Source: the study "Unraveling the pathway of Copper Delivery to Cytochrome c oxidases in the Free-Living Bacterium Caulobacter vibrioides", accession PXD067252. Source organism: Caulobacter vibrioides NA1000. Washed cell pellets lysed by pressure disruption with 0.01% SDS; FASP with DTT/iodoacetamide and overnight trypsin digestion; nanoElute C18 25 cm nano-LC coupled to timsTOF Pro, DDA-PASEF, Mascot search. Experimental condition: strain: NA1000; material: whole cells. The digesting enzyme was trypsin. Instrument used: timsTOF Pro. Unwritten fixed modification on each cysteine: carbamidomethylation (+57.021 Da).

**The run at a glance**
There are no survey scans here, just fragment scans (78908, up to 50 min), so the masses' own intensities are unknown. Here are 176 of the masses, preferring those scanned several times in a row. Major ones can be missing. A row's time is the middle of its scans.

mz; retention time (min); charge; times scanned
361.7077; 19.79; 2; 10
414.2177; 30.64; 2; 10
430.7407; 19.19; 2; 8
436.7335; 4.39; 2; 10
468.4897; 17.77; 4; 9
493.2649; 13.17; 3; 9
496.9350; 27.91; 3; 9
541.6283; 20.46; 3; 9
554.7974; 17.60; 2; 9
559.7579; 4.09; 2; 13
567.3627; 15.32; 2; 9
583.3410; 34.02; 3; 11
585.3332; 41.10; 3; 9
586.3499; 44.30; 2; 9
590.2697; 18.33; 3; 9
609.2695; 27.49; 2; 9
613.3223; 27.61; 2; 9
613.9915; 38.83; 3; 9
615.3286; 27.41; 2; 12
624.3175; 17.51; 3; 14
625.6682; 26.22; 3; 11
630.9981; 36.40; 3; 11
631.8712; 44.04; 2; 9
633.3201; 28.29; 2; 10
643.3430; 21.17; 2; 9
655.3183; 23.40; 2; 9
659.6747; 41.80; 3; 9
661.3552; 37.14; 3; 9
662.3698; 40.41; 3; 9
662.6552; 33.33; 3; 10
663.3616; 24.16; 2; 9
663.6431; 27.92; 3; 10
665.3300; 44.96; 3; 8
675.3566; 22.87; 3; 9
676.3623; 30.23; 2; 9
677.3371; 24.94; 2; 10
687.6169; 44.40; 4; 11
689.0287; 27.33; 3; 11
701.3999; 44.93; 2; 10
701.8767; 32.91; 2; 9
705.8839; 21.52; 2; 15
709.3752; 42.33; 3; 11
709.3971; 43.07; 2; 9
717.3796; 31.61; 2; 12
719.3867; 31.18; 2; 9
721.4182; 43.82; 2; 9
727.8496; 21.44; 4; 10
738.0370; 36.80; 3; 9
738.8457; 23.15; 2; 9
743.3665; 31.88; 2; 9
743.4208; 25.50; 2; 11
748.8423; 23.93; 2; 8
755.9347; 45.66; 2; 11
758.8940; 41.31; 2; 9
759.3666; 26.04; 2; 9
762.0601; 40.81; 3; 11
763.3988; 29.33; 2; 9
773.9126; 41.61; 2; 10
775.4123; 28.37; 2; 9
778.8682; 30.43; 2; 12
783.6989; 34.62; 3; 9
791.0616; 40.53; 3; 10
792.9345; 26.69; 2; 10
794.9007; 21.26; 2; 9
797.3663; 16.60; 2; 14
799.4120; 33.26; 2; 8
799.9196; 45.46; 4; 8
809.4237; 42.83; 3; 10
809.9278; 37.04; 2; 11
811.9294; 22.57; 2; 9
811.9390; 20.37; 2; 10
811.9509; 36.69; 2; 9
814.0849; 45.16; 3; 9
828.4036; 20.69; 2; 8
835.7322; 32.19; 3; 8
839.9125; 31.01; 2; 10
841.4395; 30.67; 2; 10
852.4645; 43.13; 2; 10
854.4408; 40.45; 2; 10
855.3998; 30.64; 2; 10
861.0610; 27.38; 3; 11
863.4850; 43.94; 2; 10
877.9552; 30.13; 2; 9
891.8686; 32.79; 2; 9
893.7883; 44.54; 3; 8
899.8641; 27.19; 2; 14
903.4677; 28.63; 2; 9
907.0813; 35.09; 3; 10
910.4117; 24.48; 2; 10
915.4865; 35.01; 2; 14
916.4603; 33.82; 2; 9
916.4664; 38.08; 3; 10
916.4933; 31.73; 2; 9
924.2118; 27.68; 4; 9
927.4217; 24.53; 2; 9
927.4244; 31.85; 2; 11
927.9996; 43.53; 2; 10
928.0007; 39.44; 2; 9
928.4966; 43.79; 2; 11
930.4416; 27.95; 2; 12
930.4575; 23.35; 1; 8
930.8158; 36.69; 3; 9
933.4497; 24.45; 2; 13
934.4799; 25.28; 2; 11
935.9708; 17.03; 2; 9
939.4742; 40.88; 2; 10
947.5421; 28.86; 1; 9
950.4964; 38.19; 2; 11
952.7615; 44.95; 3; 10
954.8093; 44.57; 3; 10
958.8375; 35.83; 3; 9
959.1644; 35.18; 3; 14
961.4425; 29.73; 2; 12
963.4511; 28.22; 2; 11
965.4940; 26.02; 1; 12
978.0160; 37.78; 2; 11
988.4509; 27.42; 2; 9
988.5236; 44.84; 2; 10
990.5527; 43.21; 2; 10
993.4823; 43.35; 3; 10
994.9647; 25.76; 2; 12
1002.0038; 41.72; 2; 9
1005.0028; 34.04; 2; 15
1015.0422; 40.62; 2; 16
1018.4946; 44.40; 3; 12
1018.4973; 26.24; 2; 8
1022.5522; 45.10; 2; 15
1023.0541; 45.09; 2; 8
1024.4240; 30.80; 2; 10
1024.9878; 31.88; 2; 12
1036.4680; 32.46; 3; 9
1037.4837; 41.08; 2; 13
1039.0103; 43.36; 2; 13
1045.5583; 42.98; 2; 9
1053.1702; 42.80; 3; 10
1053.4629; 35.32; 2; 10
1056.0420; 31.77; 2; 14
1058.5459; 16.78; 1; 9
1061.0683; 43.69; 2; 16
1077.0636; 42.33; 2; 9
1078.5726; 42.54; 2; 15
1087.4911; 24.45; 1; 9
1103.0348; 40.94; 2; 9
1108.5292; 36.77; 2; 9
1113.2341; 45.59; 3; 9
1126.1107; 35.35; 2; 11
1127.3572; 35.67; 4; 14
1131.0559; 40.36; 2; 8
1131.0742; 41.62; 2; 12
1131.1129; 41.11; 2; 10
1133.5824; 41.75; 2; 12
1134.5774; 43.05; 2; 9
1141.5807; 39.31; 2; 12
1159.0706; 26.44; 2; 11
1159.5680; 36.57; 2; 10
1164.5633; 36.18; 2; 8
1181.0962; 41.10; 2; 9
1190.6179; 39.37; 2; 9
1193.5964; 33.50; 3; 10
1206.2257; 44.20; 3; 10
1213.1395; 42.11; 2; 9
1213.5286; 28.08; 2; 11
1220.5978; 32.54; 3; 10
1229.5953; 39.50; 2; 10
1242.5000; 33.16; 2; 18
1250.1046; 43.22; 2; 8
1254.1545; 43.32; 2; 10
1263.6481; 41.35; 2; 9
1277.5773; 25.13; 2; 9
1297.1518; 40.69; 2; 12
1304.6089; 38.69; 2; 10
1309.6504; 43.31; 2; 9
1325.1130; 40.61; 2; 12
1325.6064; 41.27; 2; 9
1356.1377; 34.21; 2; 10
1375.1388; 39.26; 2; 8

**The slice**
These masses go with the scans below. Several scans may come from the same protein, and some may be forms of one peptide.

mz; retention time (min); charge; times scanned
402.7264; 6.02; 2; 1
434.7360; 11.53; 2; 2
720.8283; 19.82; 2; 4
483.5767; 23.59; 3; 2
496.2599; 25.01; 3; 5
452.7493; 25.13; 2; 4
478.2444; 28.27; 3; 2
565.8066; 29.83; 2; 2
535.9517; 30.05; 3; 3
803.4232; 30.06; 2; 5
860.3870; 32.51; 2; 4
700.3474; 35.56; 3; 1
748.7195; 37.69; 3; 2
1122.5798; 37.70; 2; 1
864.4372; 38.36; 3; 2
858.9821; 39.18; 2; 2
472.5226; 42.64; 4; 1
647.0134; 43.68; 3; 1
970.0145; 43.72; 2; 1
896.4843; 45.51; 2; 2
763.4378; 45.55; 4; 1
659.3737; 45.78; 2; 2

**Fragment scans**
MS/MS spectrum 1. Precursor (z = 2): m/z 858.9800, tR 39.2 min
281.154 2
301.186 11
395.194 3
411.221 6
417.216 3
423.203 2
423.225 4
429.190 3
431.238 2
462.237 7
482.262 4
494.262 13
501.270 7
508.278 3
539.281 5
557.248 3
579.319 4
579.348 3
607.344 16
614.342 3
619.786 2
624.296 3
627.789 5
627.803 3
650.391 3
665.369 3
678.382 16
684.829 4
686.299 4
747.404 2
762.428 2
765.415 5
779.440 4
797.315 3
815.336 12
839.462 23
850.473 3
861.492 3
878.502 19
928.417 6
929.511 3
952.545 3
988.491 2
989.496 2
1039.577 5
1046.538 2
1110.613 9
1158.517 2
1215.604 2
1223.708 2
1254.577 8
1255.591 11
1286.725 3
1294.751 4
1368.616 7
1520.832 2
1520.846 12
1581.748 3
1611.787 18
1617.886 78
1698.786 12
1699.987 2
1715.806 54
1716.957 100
Leading candidate: VPPEALASIPQIAEPGK
Confidence in the match: secure
Source protein: Lon protease (lon, B8GX12)
Assigned peaks: y3 at 301.186, internal PPEA at 395.194, internal PEAL at 411.221, b4 at 423.225, internal PEALA at 482.262, b5 at 494.262, y5 at 501.270, internal PPEAL at 508.278, internal PQIAE at 539.281, a6 at 579.348, b6 at 607.344, y6 at 614.342, a7 at 650.391, b7 at 678.382, b8-H2O at 747.404, b8 at 765.415, y8 at 839.462, prec-NH3^2+ at 850.473, b9 at 878.502, y9 at 952.545, y10 at 1039.577, y11 at 1110.613, y12 at 1223.708, y13 at 1294.751, y15 at 1520.832, y16 at 1617.886, prec at 1716.957

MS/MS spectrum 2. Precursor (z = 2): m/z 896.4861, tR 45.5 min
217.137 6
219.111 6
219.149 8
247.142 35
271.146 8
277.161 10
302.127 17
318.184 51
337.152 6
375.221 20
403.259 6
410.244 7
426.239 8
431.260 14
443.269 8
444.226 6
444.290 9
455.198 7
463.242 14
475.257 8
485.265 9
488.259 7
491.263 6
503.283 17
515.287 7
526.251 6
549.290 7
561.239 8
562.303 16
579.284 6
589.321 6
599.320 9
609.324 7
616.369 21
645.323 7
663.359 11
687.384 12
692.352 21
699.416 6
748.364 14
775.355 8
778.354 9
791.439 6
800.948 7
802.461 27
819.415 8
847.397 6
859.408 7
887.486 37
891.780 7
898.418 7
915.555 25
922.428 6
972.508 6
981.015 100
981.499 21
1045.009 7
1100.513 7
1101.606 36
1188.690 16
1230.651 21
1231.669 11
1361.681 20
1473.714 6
Leading candidate: VFALMEGEISVLQVEK
Confidence in the match: secure
Source protein: Lon protease (lon, B8GX12)
Assigned peaks: internal FA at 219.111, a2 at 219.149, b2 at 247.142, b3 at 318.184, y3 at 375.221, b4 at 431.260, y4-H2O at 485.265, y4 at 503.283, b5 at 562.303, y5 at 616.369, b7 at 748.364, y7 at 802.461, b8-H2O at 859.408, y8 at 915.555, y10 at 1101.606, y11 at 1230.651, y12 at 1361.681

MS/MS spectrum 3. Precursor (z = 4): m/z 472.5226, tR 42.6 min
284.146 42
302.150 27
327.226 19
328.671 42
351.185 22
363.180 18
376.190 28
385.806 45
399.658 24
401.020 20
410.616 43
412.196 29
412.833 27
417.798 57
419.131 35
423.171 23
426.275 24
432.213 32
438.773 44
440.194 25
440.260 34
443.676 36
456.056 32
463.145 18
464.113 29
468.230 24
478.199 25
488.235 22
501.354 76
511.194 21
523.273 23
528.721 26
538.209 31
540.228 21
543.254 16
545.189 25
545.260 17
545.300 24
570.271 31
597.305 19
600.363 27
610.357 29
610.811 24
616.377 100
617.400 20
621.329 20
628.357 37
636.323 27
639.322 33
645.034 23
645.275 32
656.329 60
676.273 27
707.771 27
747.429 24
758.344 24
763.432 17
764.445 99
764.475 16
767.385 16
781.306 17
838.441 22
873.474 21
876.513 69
Leading candidate: IGDKQNLLEIFDVVKR
Confidence in the match: probable
Source protein: Lon protease (lon, B8GX12)
Assigned peaks: b6^2+ at 328.671, y7^2+ at 438.773, y4 at 501.354, y5 at 616.377, b6-NH3 at 639.322, b6 at 656.329, y6 at 763.432, y7 at 876.513

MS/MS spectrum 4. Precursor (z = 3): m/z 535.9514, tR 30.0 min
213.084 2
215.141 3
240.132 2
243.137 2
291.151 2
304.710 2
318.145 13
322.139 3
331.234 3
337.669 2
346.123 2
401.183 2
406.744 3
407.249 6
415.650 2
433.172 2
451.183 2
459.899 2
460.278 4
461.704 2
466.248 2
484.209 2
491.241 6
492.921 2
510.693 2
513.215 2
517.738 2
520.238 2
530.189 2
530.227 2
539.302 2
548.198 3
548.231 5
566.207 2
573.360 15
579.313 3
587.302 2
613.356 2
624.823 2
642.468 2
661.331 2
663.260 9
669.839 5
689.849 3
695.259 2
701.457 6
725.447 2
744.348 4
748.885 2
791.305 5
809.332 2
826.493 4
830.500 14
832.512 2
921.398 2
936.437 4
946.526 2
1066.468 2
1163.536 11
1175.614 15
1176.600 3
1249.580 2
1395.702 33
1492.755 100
Leading candidate: IPGYTEDEKLEIAK
Confidence in the match: secure
Source protein: Lon protease (lon, B8GX12)
Assigned peaks: internal PGY at 318.145, internal GYT at 322.139, y3 at 331.234, internal TED at 346.123, y7-H2O^2+ at 406.744, internal GYTE at 451.183, y4 at 460.278, y5 at 573.360, y10-H2O^2+ at 579.313, internal PGYTED at 663.260, y11^2+ at 669.839, y12-NH3^2+ at 689.849, y6 at 701.457, y7 at 830.500, y10 at 1175.614, y12 at 1395.702, y13 at 1492.755

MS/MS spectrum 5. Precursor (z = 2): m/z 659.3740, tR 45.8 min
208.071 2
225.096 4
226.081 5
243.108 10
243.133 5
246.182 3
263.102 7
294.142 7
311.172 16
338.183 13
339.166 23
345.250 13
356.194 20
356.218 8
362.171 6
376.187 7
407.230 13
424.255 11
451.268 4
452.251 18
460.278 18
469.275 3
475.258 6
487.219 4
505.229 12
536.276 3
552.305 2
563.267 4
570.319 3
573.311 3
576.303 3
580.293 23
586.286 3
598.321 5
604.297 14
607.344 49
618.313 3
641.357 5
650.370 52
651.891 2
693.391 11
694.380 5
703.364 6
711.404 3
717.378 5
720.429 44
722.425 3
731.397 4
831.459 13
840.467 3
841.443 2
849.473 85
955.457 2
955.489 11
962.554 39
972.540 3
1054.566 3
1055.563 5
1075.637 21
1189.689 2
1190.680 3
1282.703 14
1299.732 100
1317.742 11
Leading candidate: QNLLEIFDVVK
Confidence in the match: secure
Source protein: Lon protease (lon, B8GX12)
Assigned peaks: b2-H2O at 225.096, b2-NH3 at 226.081, b2 at 243.108, internal LE at 243.133, y2 at 246.182, internal FD at 263.102, b3-H2O at 338.183, b3-NH3 at 339.166, y3 at 345.250, b3 at 356.194, internal LLE at 356.218, internal FDV at 362.171, internal IFD at 376.187, b4-H2O at 451.268, b4-NH3 at 452.251, y4 at 460.278, b4 at 469.275, internal IFDV at 475.258, internal EIFD at 505.229, b5 at 598.321, y5 at 607.344, prec-H2O^2+ at 650.370, b6-H2O at 693.391, b6-NH3 at 694.380, b6 at 711.404, y6 at 720.429, y7-H2O at 831.459, b7-H2O at 840.467, b7-NH3 at 841.443, y7 at 849.473, b8-H2O at 955.489, y8 at 962.554, b9-H2O at 1054.566, y9 at 1075.637, y10 at 1189.689, prec at 1317.742

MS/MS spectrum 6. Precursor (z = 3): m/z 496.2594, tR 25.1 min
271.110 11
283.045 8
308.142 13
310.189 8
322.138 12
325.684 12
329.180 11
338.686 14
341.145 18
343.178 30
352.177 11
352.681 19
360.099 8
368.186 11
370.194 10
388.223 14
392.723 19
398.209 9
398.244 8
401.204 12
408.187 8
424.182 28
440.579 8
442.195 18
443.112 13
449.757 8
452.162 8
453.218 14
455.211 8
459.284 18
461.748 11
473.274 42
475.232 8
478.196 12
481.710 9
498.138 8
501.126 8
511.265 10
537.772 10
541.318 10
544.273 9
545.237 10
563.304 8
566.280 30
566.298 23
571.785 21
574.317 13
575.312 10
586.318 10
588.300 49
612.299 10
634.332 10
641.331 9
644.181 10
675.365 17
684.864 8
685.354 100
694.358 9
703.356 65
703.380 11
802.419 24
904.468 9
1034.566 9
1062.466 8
Leading candidate: TDVHIHVPDGATPK
Confidence in the match: secure
Source protein: Lon protease (lon, B8GX12)
Assigned peaks: internal PDGA at 341.145, y7^2+ at 343.178, b6^2+ at 352.177, y4-H2O at 398.244, internal PDGAT at 442.195, b4 at 453.218, y5 at 473.274, b5 at 566.298, b11^2+ at 571.785, y11^2+ at 586.318, y6 at 588.300, y7 at 685.354, b6 at 703.356, b7 at 802.419, y9-NH3 at 904.468, y10 at 1034.566

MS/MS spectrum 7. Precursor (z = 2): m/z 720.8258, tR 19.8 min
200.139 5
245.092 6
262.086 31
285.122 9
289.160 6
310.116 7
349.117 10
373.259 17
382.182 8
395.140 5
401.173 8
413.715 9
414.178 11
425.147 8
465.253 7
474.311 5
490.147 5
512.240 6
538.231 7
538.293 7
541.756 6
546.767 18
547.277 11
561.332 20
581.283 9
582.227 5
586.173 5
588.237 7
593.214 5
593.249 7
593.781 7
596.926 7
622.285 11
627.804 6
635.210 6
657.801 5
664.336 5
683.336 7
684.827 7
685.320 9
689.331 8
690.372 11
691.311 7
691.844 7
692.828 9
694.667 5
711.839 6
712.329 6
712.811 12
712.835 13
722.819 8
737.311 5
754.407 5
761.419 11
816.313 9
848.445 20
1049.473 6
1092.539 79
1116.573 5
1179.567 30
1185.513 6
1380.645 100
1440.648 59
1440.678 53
Leading candidate: NM(+15.99)SPM(+15.99)SAESTVVR
Confidence in the match: secure
Source protein: Lon protease (lon, B8GX12)
Assigned peaks: b2 at 262.086, b3-CH4SO at 285.122, b3 at 349.117, y3 at 373.259, y4 at 474.311, y10^2+ at 546.767, y5 at 561.332, y11-H2O^2+ at 581.283, b5 at 593.214, y6 at 690.372, y7 at 761.419, y8 at 848.445, y10 at 1092.539, y11 at 1179.567, prec at 1440.648

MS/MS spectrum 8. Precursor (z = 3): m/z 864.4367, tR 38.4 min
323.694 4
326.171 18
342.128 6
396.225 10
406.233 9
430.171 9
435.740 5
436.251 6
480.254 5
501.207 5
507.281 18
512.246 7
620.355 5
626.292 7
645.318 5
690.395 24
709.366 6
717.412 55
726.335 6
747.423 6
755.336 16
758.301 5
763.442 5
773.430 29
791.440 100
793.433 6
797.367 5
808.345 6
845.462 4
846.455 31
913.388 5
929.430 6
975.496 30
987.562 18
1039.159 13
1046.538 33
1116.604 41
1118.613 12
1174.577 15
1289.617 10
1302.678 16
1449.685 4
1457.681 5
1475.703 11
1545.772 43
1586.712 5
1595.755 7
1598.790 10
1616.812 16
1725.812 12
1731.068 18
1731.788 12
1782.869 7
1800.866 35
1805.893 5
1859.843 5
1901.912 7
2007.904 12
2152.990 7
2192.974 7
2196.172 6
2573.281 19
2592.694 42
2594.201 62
Leading candidate: HALTGPLTPVEWNEAEEPITTSAK
Confidence in the match: secure
Source protein: Lon protease (lon, B8GX12)
Assigned peaks: internal PVE at 326.171, b8^2+ at 396.225, y4 at 406.233, internal EWN at 430.171, b9-H2O^2+ at 435.740, b5 at 480.254, internal WNEA at 501.207, y5 at 507.281, internal PVEW at 512.246, y6 at 620.355, internal PVEWN at 626.292, y12^2+ at 645.318, b7 at 690.395, y7 at 717.412, internal PVEWNE at 755.336, a8 at 763.442, b8-H2O at 773.430, b8 at 791.440, y8 at 846.455, b17-NH3^2+ at 929.430, y9 at 975.496, b10 at 987.562, y10 at 1046.538, b11 at 1116.604, y12 at 1289.617, b12 at 1302.678, y13-H2O at 1457.681, y13 at 1475.703, b14 at 1545.772, y14-H2O at 1586.712, b15-H2O at 1598.790, b15 at 1616.812, y16-H2O at 1782.869, y16 at 1800.866, y17 at 1901.912

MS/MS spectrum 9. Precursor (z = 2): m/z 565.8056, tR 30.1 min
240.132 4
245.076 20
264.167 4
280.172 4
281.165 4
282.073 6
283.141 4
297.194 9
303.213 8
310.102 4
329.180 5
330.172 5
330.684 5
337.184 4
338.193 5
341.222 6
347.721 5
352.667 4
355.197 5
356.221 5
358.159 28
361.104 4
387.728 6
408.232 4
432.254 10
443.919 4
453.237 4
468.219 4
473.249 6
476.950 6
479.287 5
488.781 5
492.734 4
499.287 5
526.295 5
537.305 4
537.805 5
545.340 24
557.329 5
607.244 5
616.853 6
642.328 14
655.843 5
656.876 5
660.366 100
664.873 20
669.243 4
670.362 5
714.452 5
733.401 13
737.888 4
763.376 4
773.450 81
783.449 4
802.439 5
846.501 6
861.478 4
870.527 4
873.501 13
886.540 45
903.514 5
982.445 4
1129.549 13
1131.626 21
Leading candidate: DELIDLEKR
Confidence in the match: secure
Source protein: Lon protease (lon, B8GX12)
Assigned peaks: b2 at 245.076, y4-H2O^2+ at 264.167, y2 at 303.213, y5^2+ at 330.684, b3 at 358.159, y3 at 432.254, b4-H2O at 453.237, y8-H2O^2+ at 499.287, y4 at 545.340, y5 at 660.366, y6 at 773.450, y7 at 886.540

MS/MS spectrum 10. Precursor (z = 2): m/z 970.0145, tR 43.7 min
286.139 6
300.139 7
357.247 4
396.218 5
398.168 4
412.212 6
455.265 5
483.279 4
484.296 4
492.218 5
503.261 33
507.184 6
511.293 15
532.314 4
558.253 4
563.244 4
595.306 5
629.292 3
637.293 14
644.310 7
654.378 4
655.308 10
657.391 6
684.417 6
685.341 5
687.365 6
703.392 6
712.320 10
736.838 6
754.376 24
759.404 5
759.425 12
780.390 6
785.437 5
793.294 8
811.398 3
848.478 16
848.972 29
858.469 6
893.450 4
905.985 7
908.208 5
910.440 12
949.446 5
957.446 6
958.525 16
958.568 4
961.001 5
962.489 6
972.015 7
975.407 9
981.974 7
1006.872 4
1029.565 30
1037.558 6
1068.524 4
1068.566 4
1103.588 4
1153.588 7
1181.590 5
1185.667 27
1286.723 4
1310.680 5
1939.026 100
Leading candidate: AGDPGGSLVGVASLAAIEGAAR
Confidence in the match: secure
Source protein: D-xylose 1-dehydrogenase (CCNA_03491, A0A0H3CF30)
Assigned peaks: b5 at 398.168, y5 at 503.261, b8-H2O at 637.293, b8 at 655.308, y7 at 687.365, b9 at 754.376, b10 at 811.398, y19^2+ at 848.478, y19^2+ isotope at 848.972, y20^2+ at 905.985, y10 at 958.525, prec-H2O^2+ at 961.001, y11 at 1029.565, b13 at 1068.524, y13 at 1185.667, prec at 1939.026

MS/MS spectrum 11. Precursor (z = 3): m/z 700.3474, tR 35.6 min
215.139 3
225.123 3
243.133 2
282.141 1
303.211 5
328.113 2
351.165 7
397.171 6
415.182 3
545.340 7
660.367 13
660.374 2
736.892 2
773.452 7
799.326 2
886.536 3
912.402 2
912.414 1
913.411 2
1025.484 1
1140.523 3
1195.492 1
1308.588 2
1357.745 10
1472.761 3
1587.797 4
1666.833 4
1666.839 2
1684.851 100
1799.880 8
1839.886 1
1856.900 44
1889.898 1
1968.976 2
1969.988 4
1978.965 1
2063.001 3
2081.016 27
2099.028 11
Relative to scan 9, this peptide measures about 968.42 Da heavier. Recurring here: scan 9's y2, y4, y5, y6 and y7.
Leading candidate: ELGDPDDARDELIDLEKR
Confidence in the match: secure
Source protein: Lon protease (lon, B8GX12)
Assigned peaks: a2 at 215.139, b2-H2O at 225.123, b2 at 243.133, b3-H2O at 282.141, y2 at 303.211, internal DPD at 328.113, b4-H2O at 397.171, b4 at 415.182, y4 at 545.340, y5 at 660.367, y12^2+ at 736.892, y6 at 773.452, y7 at 886.536, b11-H2O at 1195.492, y11 at 1357.745, y12 at 1472.761, y13 at 1587.797, y14-H2O at 1666.839, y14 at 1684.851, y15 at 1799.880, y16-NH3 at 1839.886, y16 at 1856.900, y17 at 1969.988, prec at 2099.028

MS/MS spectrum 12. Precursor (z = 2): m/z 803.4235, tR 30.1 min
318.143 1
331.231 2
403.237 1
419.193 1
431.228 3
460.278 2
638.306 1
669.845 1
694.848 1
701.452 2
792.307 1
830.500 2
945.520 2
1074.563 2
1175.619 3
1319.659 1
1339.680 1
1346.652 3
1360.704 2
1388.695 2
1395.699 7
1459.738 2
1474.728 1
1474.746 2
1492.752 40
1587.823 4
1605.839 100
Same neutral mass as scan 4, at another charge and at about the same time. Recurring here: that scan's y3, y4, y6, y7, y10, y11^2+, y12 and y13.
Leading candidate: IPGYTEDEKLEIAK
Confidence in the match: secure
Source protein: Lon protease (lon, B8GX12)
Assigned peaks: internal PGY at 318.143, y3 at 331.231, a4 at 403.237, internal PGYT at 419.193, b4 at 431.228, y4 at 460.278, b11^2+ at 638.306, y11^2+ at 669.845, b12^2+ at 694.848, y6 at 701.452, y7 at 830.500, y8 at 945.520, y9 at 1074.563, y10 at 1175.619, a12 at 1360.704, b12 at 1388.695, y12 at 1395.699, b13 at 1459.738, y13-H2O at 1474.746, y13 at 1492.752, prec at 1605.839

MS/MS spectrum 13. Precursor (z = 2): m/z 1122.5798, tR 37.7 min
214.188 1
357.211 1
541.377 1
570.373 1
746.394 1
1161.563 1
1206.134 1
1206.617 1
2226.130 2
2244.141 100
Leading candidate: KIDLVESEGILDADHYGLEK
Confidence in the match: uncertain
Source protein: Lon protease (lon, B8GX12), if the peptide is right
Assigned peaks: a2 at 214.188, b3 at 357.211, y6 at 746.394, prec at 2244.141

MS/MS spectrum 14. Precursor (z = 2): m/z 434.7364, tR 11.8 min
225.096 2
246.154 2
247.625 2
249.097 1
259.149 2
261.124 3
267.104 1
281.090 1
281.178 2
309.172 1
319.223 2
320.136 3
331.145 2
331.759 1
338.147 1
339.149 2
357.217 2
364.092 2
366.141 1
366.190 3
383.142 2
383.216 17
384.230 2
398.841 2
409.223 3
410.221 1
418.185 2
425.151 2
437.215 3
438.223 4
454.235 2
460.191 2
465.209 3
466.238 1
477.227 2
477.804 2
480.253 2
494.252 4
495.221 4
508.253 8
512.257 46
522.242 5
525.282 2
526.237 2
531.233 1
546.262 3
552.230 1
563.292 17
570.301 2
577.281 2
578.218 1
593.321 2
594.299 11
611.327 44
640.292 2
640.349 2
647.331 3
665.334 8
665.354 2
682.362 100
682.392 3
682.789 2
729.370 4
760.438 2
Leading candidate: SVAVEHAR
Confidence in the match: secure
Source protein: D-xylose 1-dehydrogenase (CCNA_03491, A0A0H3CF30)
Assigned peaks: y2 at 246.154, y4-H2O^2+ at 247.625, internal EHA-H2O at 320.136, internal EHA at 338.147, b4 at 357.217, y3-NH3 at 366.190, y3 at 383.216, internal AVEH at 437.215, y4-H2O at 494.252, y4 at 512.257, y5-H2O at 593.321, y5-NH3 at 594.299, y5 at 611.327, y6-NH3 at 665.334, y6 at 682.362

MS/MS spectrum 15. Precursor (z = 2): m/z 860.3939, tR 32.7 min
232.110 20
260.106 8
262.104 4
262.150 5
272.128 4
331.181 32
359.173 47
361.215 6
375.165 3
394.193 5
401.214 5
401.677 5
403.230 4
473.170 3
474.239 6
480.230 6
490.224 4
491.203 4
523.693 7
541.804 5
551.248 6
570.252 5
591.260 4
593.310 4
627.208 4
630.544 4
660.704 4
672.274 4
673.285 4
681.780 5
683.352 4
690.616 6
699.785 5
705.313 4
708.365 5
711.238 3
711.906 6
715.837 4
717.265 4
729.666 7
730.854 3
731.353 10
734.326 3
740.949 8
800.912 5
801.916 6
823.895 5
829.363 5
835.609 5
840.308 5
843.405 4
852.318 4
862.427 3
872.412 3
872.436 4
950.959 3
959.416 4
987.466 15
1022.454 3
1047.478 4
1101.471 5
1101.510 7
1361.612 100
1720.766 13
Leading candidate: not identified

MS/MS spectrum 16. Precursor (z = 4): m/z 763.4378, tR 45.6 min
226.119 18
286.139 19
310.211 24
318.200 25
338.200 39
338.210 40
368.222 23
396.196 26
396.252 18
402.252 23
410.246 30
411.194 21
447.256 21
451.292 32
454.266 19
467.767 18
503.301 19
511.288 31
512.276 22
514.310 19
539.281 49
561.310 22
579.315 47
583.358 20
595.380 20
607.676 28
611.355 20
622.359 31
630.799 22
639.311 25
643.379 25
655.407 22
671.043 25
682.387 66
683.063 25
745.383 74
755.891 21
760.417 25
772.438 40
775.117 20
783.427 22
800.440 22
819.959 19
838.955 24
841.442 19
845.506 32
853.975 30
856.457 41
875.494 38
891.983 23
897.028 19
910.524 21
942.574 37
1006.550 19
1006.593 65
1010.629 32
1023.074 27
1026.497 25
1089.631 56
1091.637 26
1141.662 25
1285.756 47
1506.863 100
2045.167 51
Leading candidate: KVPPEALASIPQIAEPGKLADSIAAHLSVK
Confidence in the match: probable
Source protein: Lon protease (lon, B8GX12)
Assigned peaks: b7^2+ at 368.222, b9^2+ at 447.256, y9-H2O^2+ at 454.266, y10-NH3^2+ at 512.276, internal PQIAE at 539.281, internal PPEALA at 579.315, y5 at 583.358, b6 at 622.359, y20^3+ at 682.387, y17^2+ at 853.975, b9-H2O at 875.494, y18^2+ at 910.524, b10 at 1006.593, y20^2+ at 1023.074, y15 at 1506.863, y20 at 2045.167

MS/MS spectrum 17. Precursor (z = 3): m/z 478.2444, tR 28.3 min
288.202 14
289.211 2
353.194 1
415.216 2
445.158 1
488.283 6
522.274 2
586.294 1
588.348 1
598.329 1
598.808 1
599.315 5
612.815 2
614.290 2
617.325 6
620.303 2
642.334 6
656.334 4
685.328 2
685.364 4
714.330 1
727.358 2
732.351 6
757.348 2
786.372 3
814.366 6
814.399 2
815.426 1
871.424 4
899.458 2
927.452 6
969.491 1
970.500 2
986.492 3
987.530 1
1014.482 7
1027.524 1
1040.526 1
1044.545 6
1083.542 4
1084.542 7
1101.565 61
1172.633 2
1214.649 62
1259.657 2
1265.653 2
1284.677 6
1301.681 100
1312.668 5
Leading candidate: MSLGGVRDEAEIR
Confidence in the match: secure
Source protein: Lon protease (lon, B8GX12)
Assigned peaks: y2 at 288.202, internal DEAE at 445.158, y4 at 488.283, y5-H2O at 599.315, y5 at 617.325, y12-H2O^2+ at 642.334, y6 at 732.351, y7-NH3 at 871.424, y8-NH3 at 970.500, y8 at 987.530, y9-NH3 at 1027.524, y9 at 1044.545, y10-NH3 at 1084.542, y10 at 1101.565, y11 at 1214.649, y12 at 1301.681

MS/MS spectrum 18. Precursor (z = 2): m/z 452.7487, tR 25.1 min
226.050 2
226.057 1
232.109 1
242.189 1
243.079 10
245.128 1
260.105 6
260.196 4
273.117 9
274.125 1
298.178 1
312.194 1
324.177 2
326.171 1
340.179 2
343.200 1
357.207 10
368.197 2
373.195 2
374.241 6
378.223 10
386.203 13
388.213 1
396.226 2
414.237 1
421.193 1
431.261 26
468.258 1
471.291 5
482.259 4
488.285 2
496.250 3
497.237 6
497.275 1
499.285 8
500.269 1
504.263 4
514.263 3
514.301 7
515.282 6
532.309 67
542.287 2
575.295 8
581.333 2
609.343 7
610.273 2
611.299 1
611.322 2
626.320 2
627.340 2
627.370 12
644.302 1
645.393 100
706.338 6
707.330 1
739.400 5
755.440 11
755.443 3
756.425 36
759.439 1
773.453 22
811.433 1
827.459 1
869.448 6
Leading candidate: MQITGNLK
Confidence in the match: secure
Source protein: Lon protease (lon, B8GX12)
Assigned peaks: a2 at 232.109, b2-NH3 at 243.079, b2 at 260.105, y2 at 260.196, internal TGN at 273.117, internal QIT at 343.200, b3 at 373.195, y3 at 374.241, y7-H2O^2+ at 378.223, internal ITGN at 386.203, y4-NH3 at 414.237, y4 at 431.261, y5-H2O at 514.301, y5-NH3 at 515.282, y5 at 532.309, y6 at 645.393, y7-H2O at 755.440, y7-NH3 at 756.425, y7 at 773.453

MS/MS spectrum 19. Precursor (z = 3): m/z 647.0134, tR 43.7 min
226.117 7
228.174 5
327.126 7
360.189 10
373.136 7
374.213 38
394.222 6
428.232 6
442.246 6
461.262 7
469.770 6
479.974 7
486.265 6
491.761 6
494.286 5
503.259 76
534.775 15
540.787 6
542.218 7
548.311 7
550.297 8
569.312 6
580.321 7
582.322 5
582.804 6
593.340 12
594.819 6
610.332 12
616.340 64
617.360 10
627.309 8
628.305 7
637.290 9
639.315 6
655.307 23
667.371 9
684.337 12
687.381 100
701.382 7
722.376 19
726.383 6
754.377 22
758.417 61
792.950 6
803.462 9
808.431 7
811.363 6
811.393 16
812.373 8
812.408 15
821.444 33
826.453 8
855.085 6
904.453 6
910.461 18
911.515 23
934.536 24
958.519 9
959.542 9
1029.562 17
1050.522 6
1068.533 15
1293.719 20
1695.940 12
The same neutral mass as scan 10, in a different charge state and at about the same time. Shared peaks include scan 10's b8, b9, b10, b13, y5, y7, y10 and y11.
Leading candidate: AGDPGGSLVGVASLAAIEGAAR
Confidence in the match: secure
Source protein: D-xylose 1-dehydrogenase (CCNA_03491, A0A0H3CF30)
Assigned peaks: y4 at 374.213, y5 at 503.259, b7 at 542.218, y13^2+ at 593.340, y6 at 616.340, a8 at 627.309, b8-H2O at 637.290, b8 at 655.307, y7 at 687.381, a9 at 726.383, b9 at 754.377, y8 at 758.417, b10 at 811.393, b11 at 910.461, y10 at 958.519, y11 at 1029.562, b13-H2O at 1050.522, b13 at 1068.533, y19 at 1695.940

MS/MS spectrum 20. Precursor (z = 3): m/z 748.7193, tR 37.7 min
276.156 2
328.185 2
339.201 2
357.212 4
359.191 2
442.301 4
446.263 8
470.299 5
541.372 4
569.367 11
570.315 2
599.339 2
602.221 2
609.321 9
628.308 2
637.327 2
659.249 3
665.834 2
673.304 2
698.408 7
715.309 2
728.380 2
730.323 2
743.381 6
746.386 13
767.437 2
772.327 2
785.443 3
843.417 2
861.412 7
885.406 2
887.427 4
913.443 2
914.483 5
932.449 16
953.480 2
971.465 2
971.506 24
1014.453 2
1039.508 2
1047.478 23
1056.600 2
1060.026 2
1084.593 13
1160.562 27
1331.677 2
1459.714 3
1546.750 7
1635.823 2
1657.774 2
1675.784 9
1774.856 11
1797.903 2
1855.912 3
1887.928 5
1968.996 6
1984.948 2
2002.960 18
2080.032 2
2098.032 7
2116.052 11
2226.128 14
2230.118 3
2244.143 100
Leading candidate: KIDLVESEGILDADHYGLEK
Confidence in the match: secure
Source protein: Lon protease (lon, B8GX12)
Assigned peaks: y2 at 276.156, internal DLV at 328.185, b3-H2O at 339.201, b3 at 357.212, a4 at 442.301, y4 at 446.263, b4 at 470.299, a5 at 541.372, b5 at 569.367, b11^2+ at 599.339, y5 at 609.321, y11^2+ at 637.327, y12^2+ at 665.834, b6 at 698.408, y6-H2O at 728.380, y6 at 746.386, b7-H2O at 767.437, b7 at 785.443, y7 at 861.412, b8 at 914.483, y8 at 932.449, b9 at 971.506, y9 at 1047.478, a10 at 1056.600, b10 at 1084.593, y10 at 1160.562, y13 at 1459.714, y14 at 1546.750, b15 at 1635.823, y15-H2O at 1657.774, y15 at 1675.784, y16 at 1774.856, b17 at 1855.912, y17 at 1887.928, b18 at 1968.996, y18-H2O at 1984.948, y18 at 2002.960, b19-H2O at 2080.032, b19 at 2098.032, y19 at 2116.052, prec at 2244.143

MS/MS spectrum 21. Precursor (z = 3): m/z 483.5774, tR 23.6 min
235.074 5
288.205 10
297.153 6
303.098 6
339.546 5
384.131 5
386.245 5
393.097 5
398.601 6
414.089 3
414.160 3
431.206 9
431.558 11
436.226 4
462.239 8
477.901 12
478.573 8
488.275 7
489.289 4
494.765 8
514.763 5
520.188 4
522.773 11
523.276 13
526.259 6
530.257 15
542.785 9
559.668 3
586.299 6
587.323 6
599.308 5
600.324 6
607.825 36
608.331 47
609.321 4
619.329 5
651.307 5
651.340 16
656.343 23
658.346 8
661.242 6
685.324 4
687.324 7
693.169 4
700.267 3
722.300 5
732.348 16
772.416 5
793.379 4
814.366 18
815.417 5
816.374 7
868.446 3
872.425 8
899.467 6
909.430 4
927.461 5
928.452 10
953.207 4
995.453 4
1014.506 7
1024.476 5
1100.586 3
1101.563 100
Relative to scan 17, the neutral mass is about 16.00 Da heavier. Shared peaks include that scan's y2, y6 and y10.
Leading candidate: M(+15.99)SLGGVRDEAEIR
Confidence in the match: secure
Source protein: Lon protease (lon, B8GX12)
Assigned peaks: b2 at 235.074, y2 at 288.205, prec-CH4SO^3+ at 462.239, prec-NH3^3+ at 477.901, y9^2+ at 522.773, y9^2+ isotope at 523.276, y5-H2O at 599.308, y11^2+ at 607.825, y11^2+ isotope at 608.331, y12^2+ at 651.340, y6 at 732.348, y10 at 1101.563

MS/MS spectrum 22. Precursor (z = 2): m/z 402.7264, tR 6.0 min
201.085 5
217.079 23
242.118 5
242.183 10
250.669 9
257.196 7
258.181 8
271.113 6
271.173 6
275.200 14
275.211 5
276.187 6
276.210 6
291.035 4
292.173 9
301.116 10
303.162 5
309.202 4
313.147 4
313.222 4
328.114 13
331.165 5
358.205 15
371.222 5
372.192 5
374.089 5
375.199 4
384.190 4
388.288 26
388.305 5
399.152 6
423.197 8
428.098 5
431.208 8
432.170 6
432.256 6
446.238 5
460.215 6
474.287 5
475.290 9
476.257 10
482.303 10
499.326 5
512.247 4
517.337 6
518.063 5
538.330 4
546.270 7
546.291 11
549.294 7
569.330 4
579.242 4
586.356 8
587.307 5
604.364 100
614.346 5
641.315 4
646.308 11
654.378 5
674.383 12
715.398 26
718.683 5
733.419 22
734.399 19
Leading candidate: AESELKK
Confidence in the match: probable
Source protein: Lon protease (lon, B8GX12)
Assigned peaks: b2 at 201.085, y2-H2O at 257.196, y2-NH3 at 258.181, y2 at 275.211, y6-H2O^2+ at 358.205, y3 at 388.288, b4-H2O at 399.152, y4-H2O at 499.326, y4 at 517.337, y5-H2O at 586.356, y5 at 604.364, b6-NH3 at 641.315, y6-H2O at 715.398, y6 at 733.419

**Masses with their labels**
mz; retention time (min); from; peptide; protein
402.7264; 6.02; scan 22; AESELKK; lon
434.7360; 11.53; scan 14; SVAVEHAR; D-xylose 1-dehydrogenase (A0A0H3CF30)
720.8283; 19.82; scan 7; NM(+15.99)SPM(+15.99)SAESTVVR; lon
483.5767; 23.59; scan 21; M(+15.99)SLGGVRDEAEIR; lon
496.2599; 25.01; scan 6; TDVHIHVPDGATPK; lon
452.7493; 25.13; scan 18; MQITGNLK; lon
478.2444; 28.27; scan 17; MSLGGVRDEAEIR; lon
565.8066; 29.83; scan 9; DELIDLEKR; lon
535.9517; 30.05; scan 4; IPGYTEDEKLEIAK; lon
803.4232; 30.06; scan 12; IPGYTEDEKLEIAK; lon
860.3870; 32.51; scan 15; no label; -
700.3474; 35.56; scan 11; ELGDPDDARDELIDLEKR; lon
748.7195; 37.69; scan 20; KIDLVESEGILDADHYGLEK; lon
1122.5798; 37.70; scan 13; KIDLVESEGILDADHYGLEK (uncertain); lon, if the peptide is right
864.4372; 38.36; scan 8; HALTGPLTPVEWNEAEEPITTSAK; lon
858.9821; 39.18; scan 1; VPPEALASIPQIAEPGK; lon
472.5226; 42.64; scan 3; IGDKQNLLEIFDVVKR; lon
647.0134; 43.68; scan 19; AGDPGGSLVGVASLAAIEGAAR; D-xylose 1-dehydrogenase (A0A0H3CF30)
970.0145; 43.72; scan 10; AGDPGGSLVGVASLAAIEGAAR; D-xylose 1-dehydrogenase (A0A0H3CF30)
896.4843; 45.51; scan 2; VFALMEGEISVLQVEK; lon
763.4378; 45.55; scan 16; KVPPEALASIPQIAEPGKLADSIAAHLSVK; lon
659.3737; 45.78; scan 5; QNLLEIFDVVK; lon

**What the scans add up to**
- Scans 1, 2, 3, 4, 5, 6, 7, 8, 9, 11, 12, 16, 17, 18, 20, 21 and 22: 15 peptides of Lon protease (lon, B8GX12). These scans cover residues 143-188, 192-207, 236-253, 267-273, 276-288, 306-325, 376-388, 486-499, 619-626, 657-670 and 764-787 of its 799 residues. Scan 13 may belong here too.
- Scans 10, 14 and 19: 2 peptides of D-xylose 1-dehydrogenase (CCNA_03491, A0A0H3CF30). These scans cover residues 140-161 and 178-185 of its 260 residues.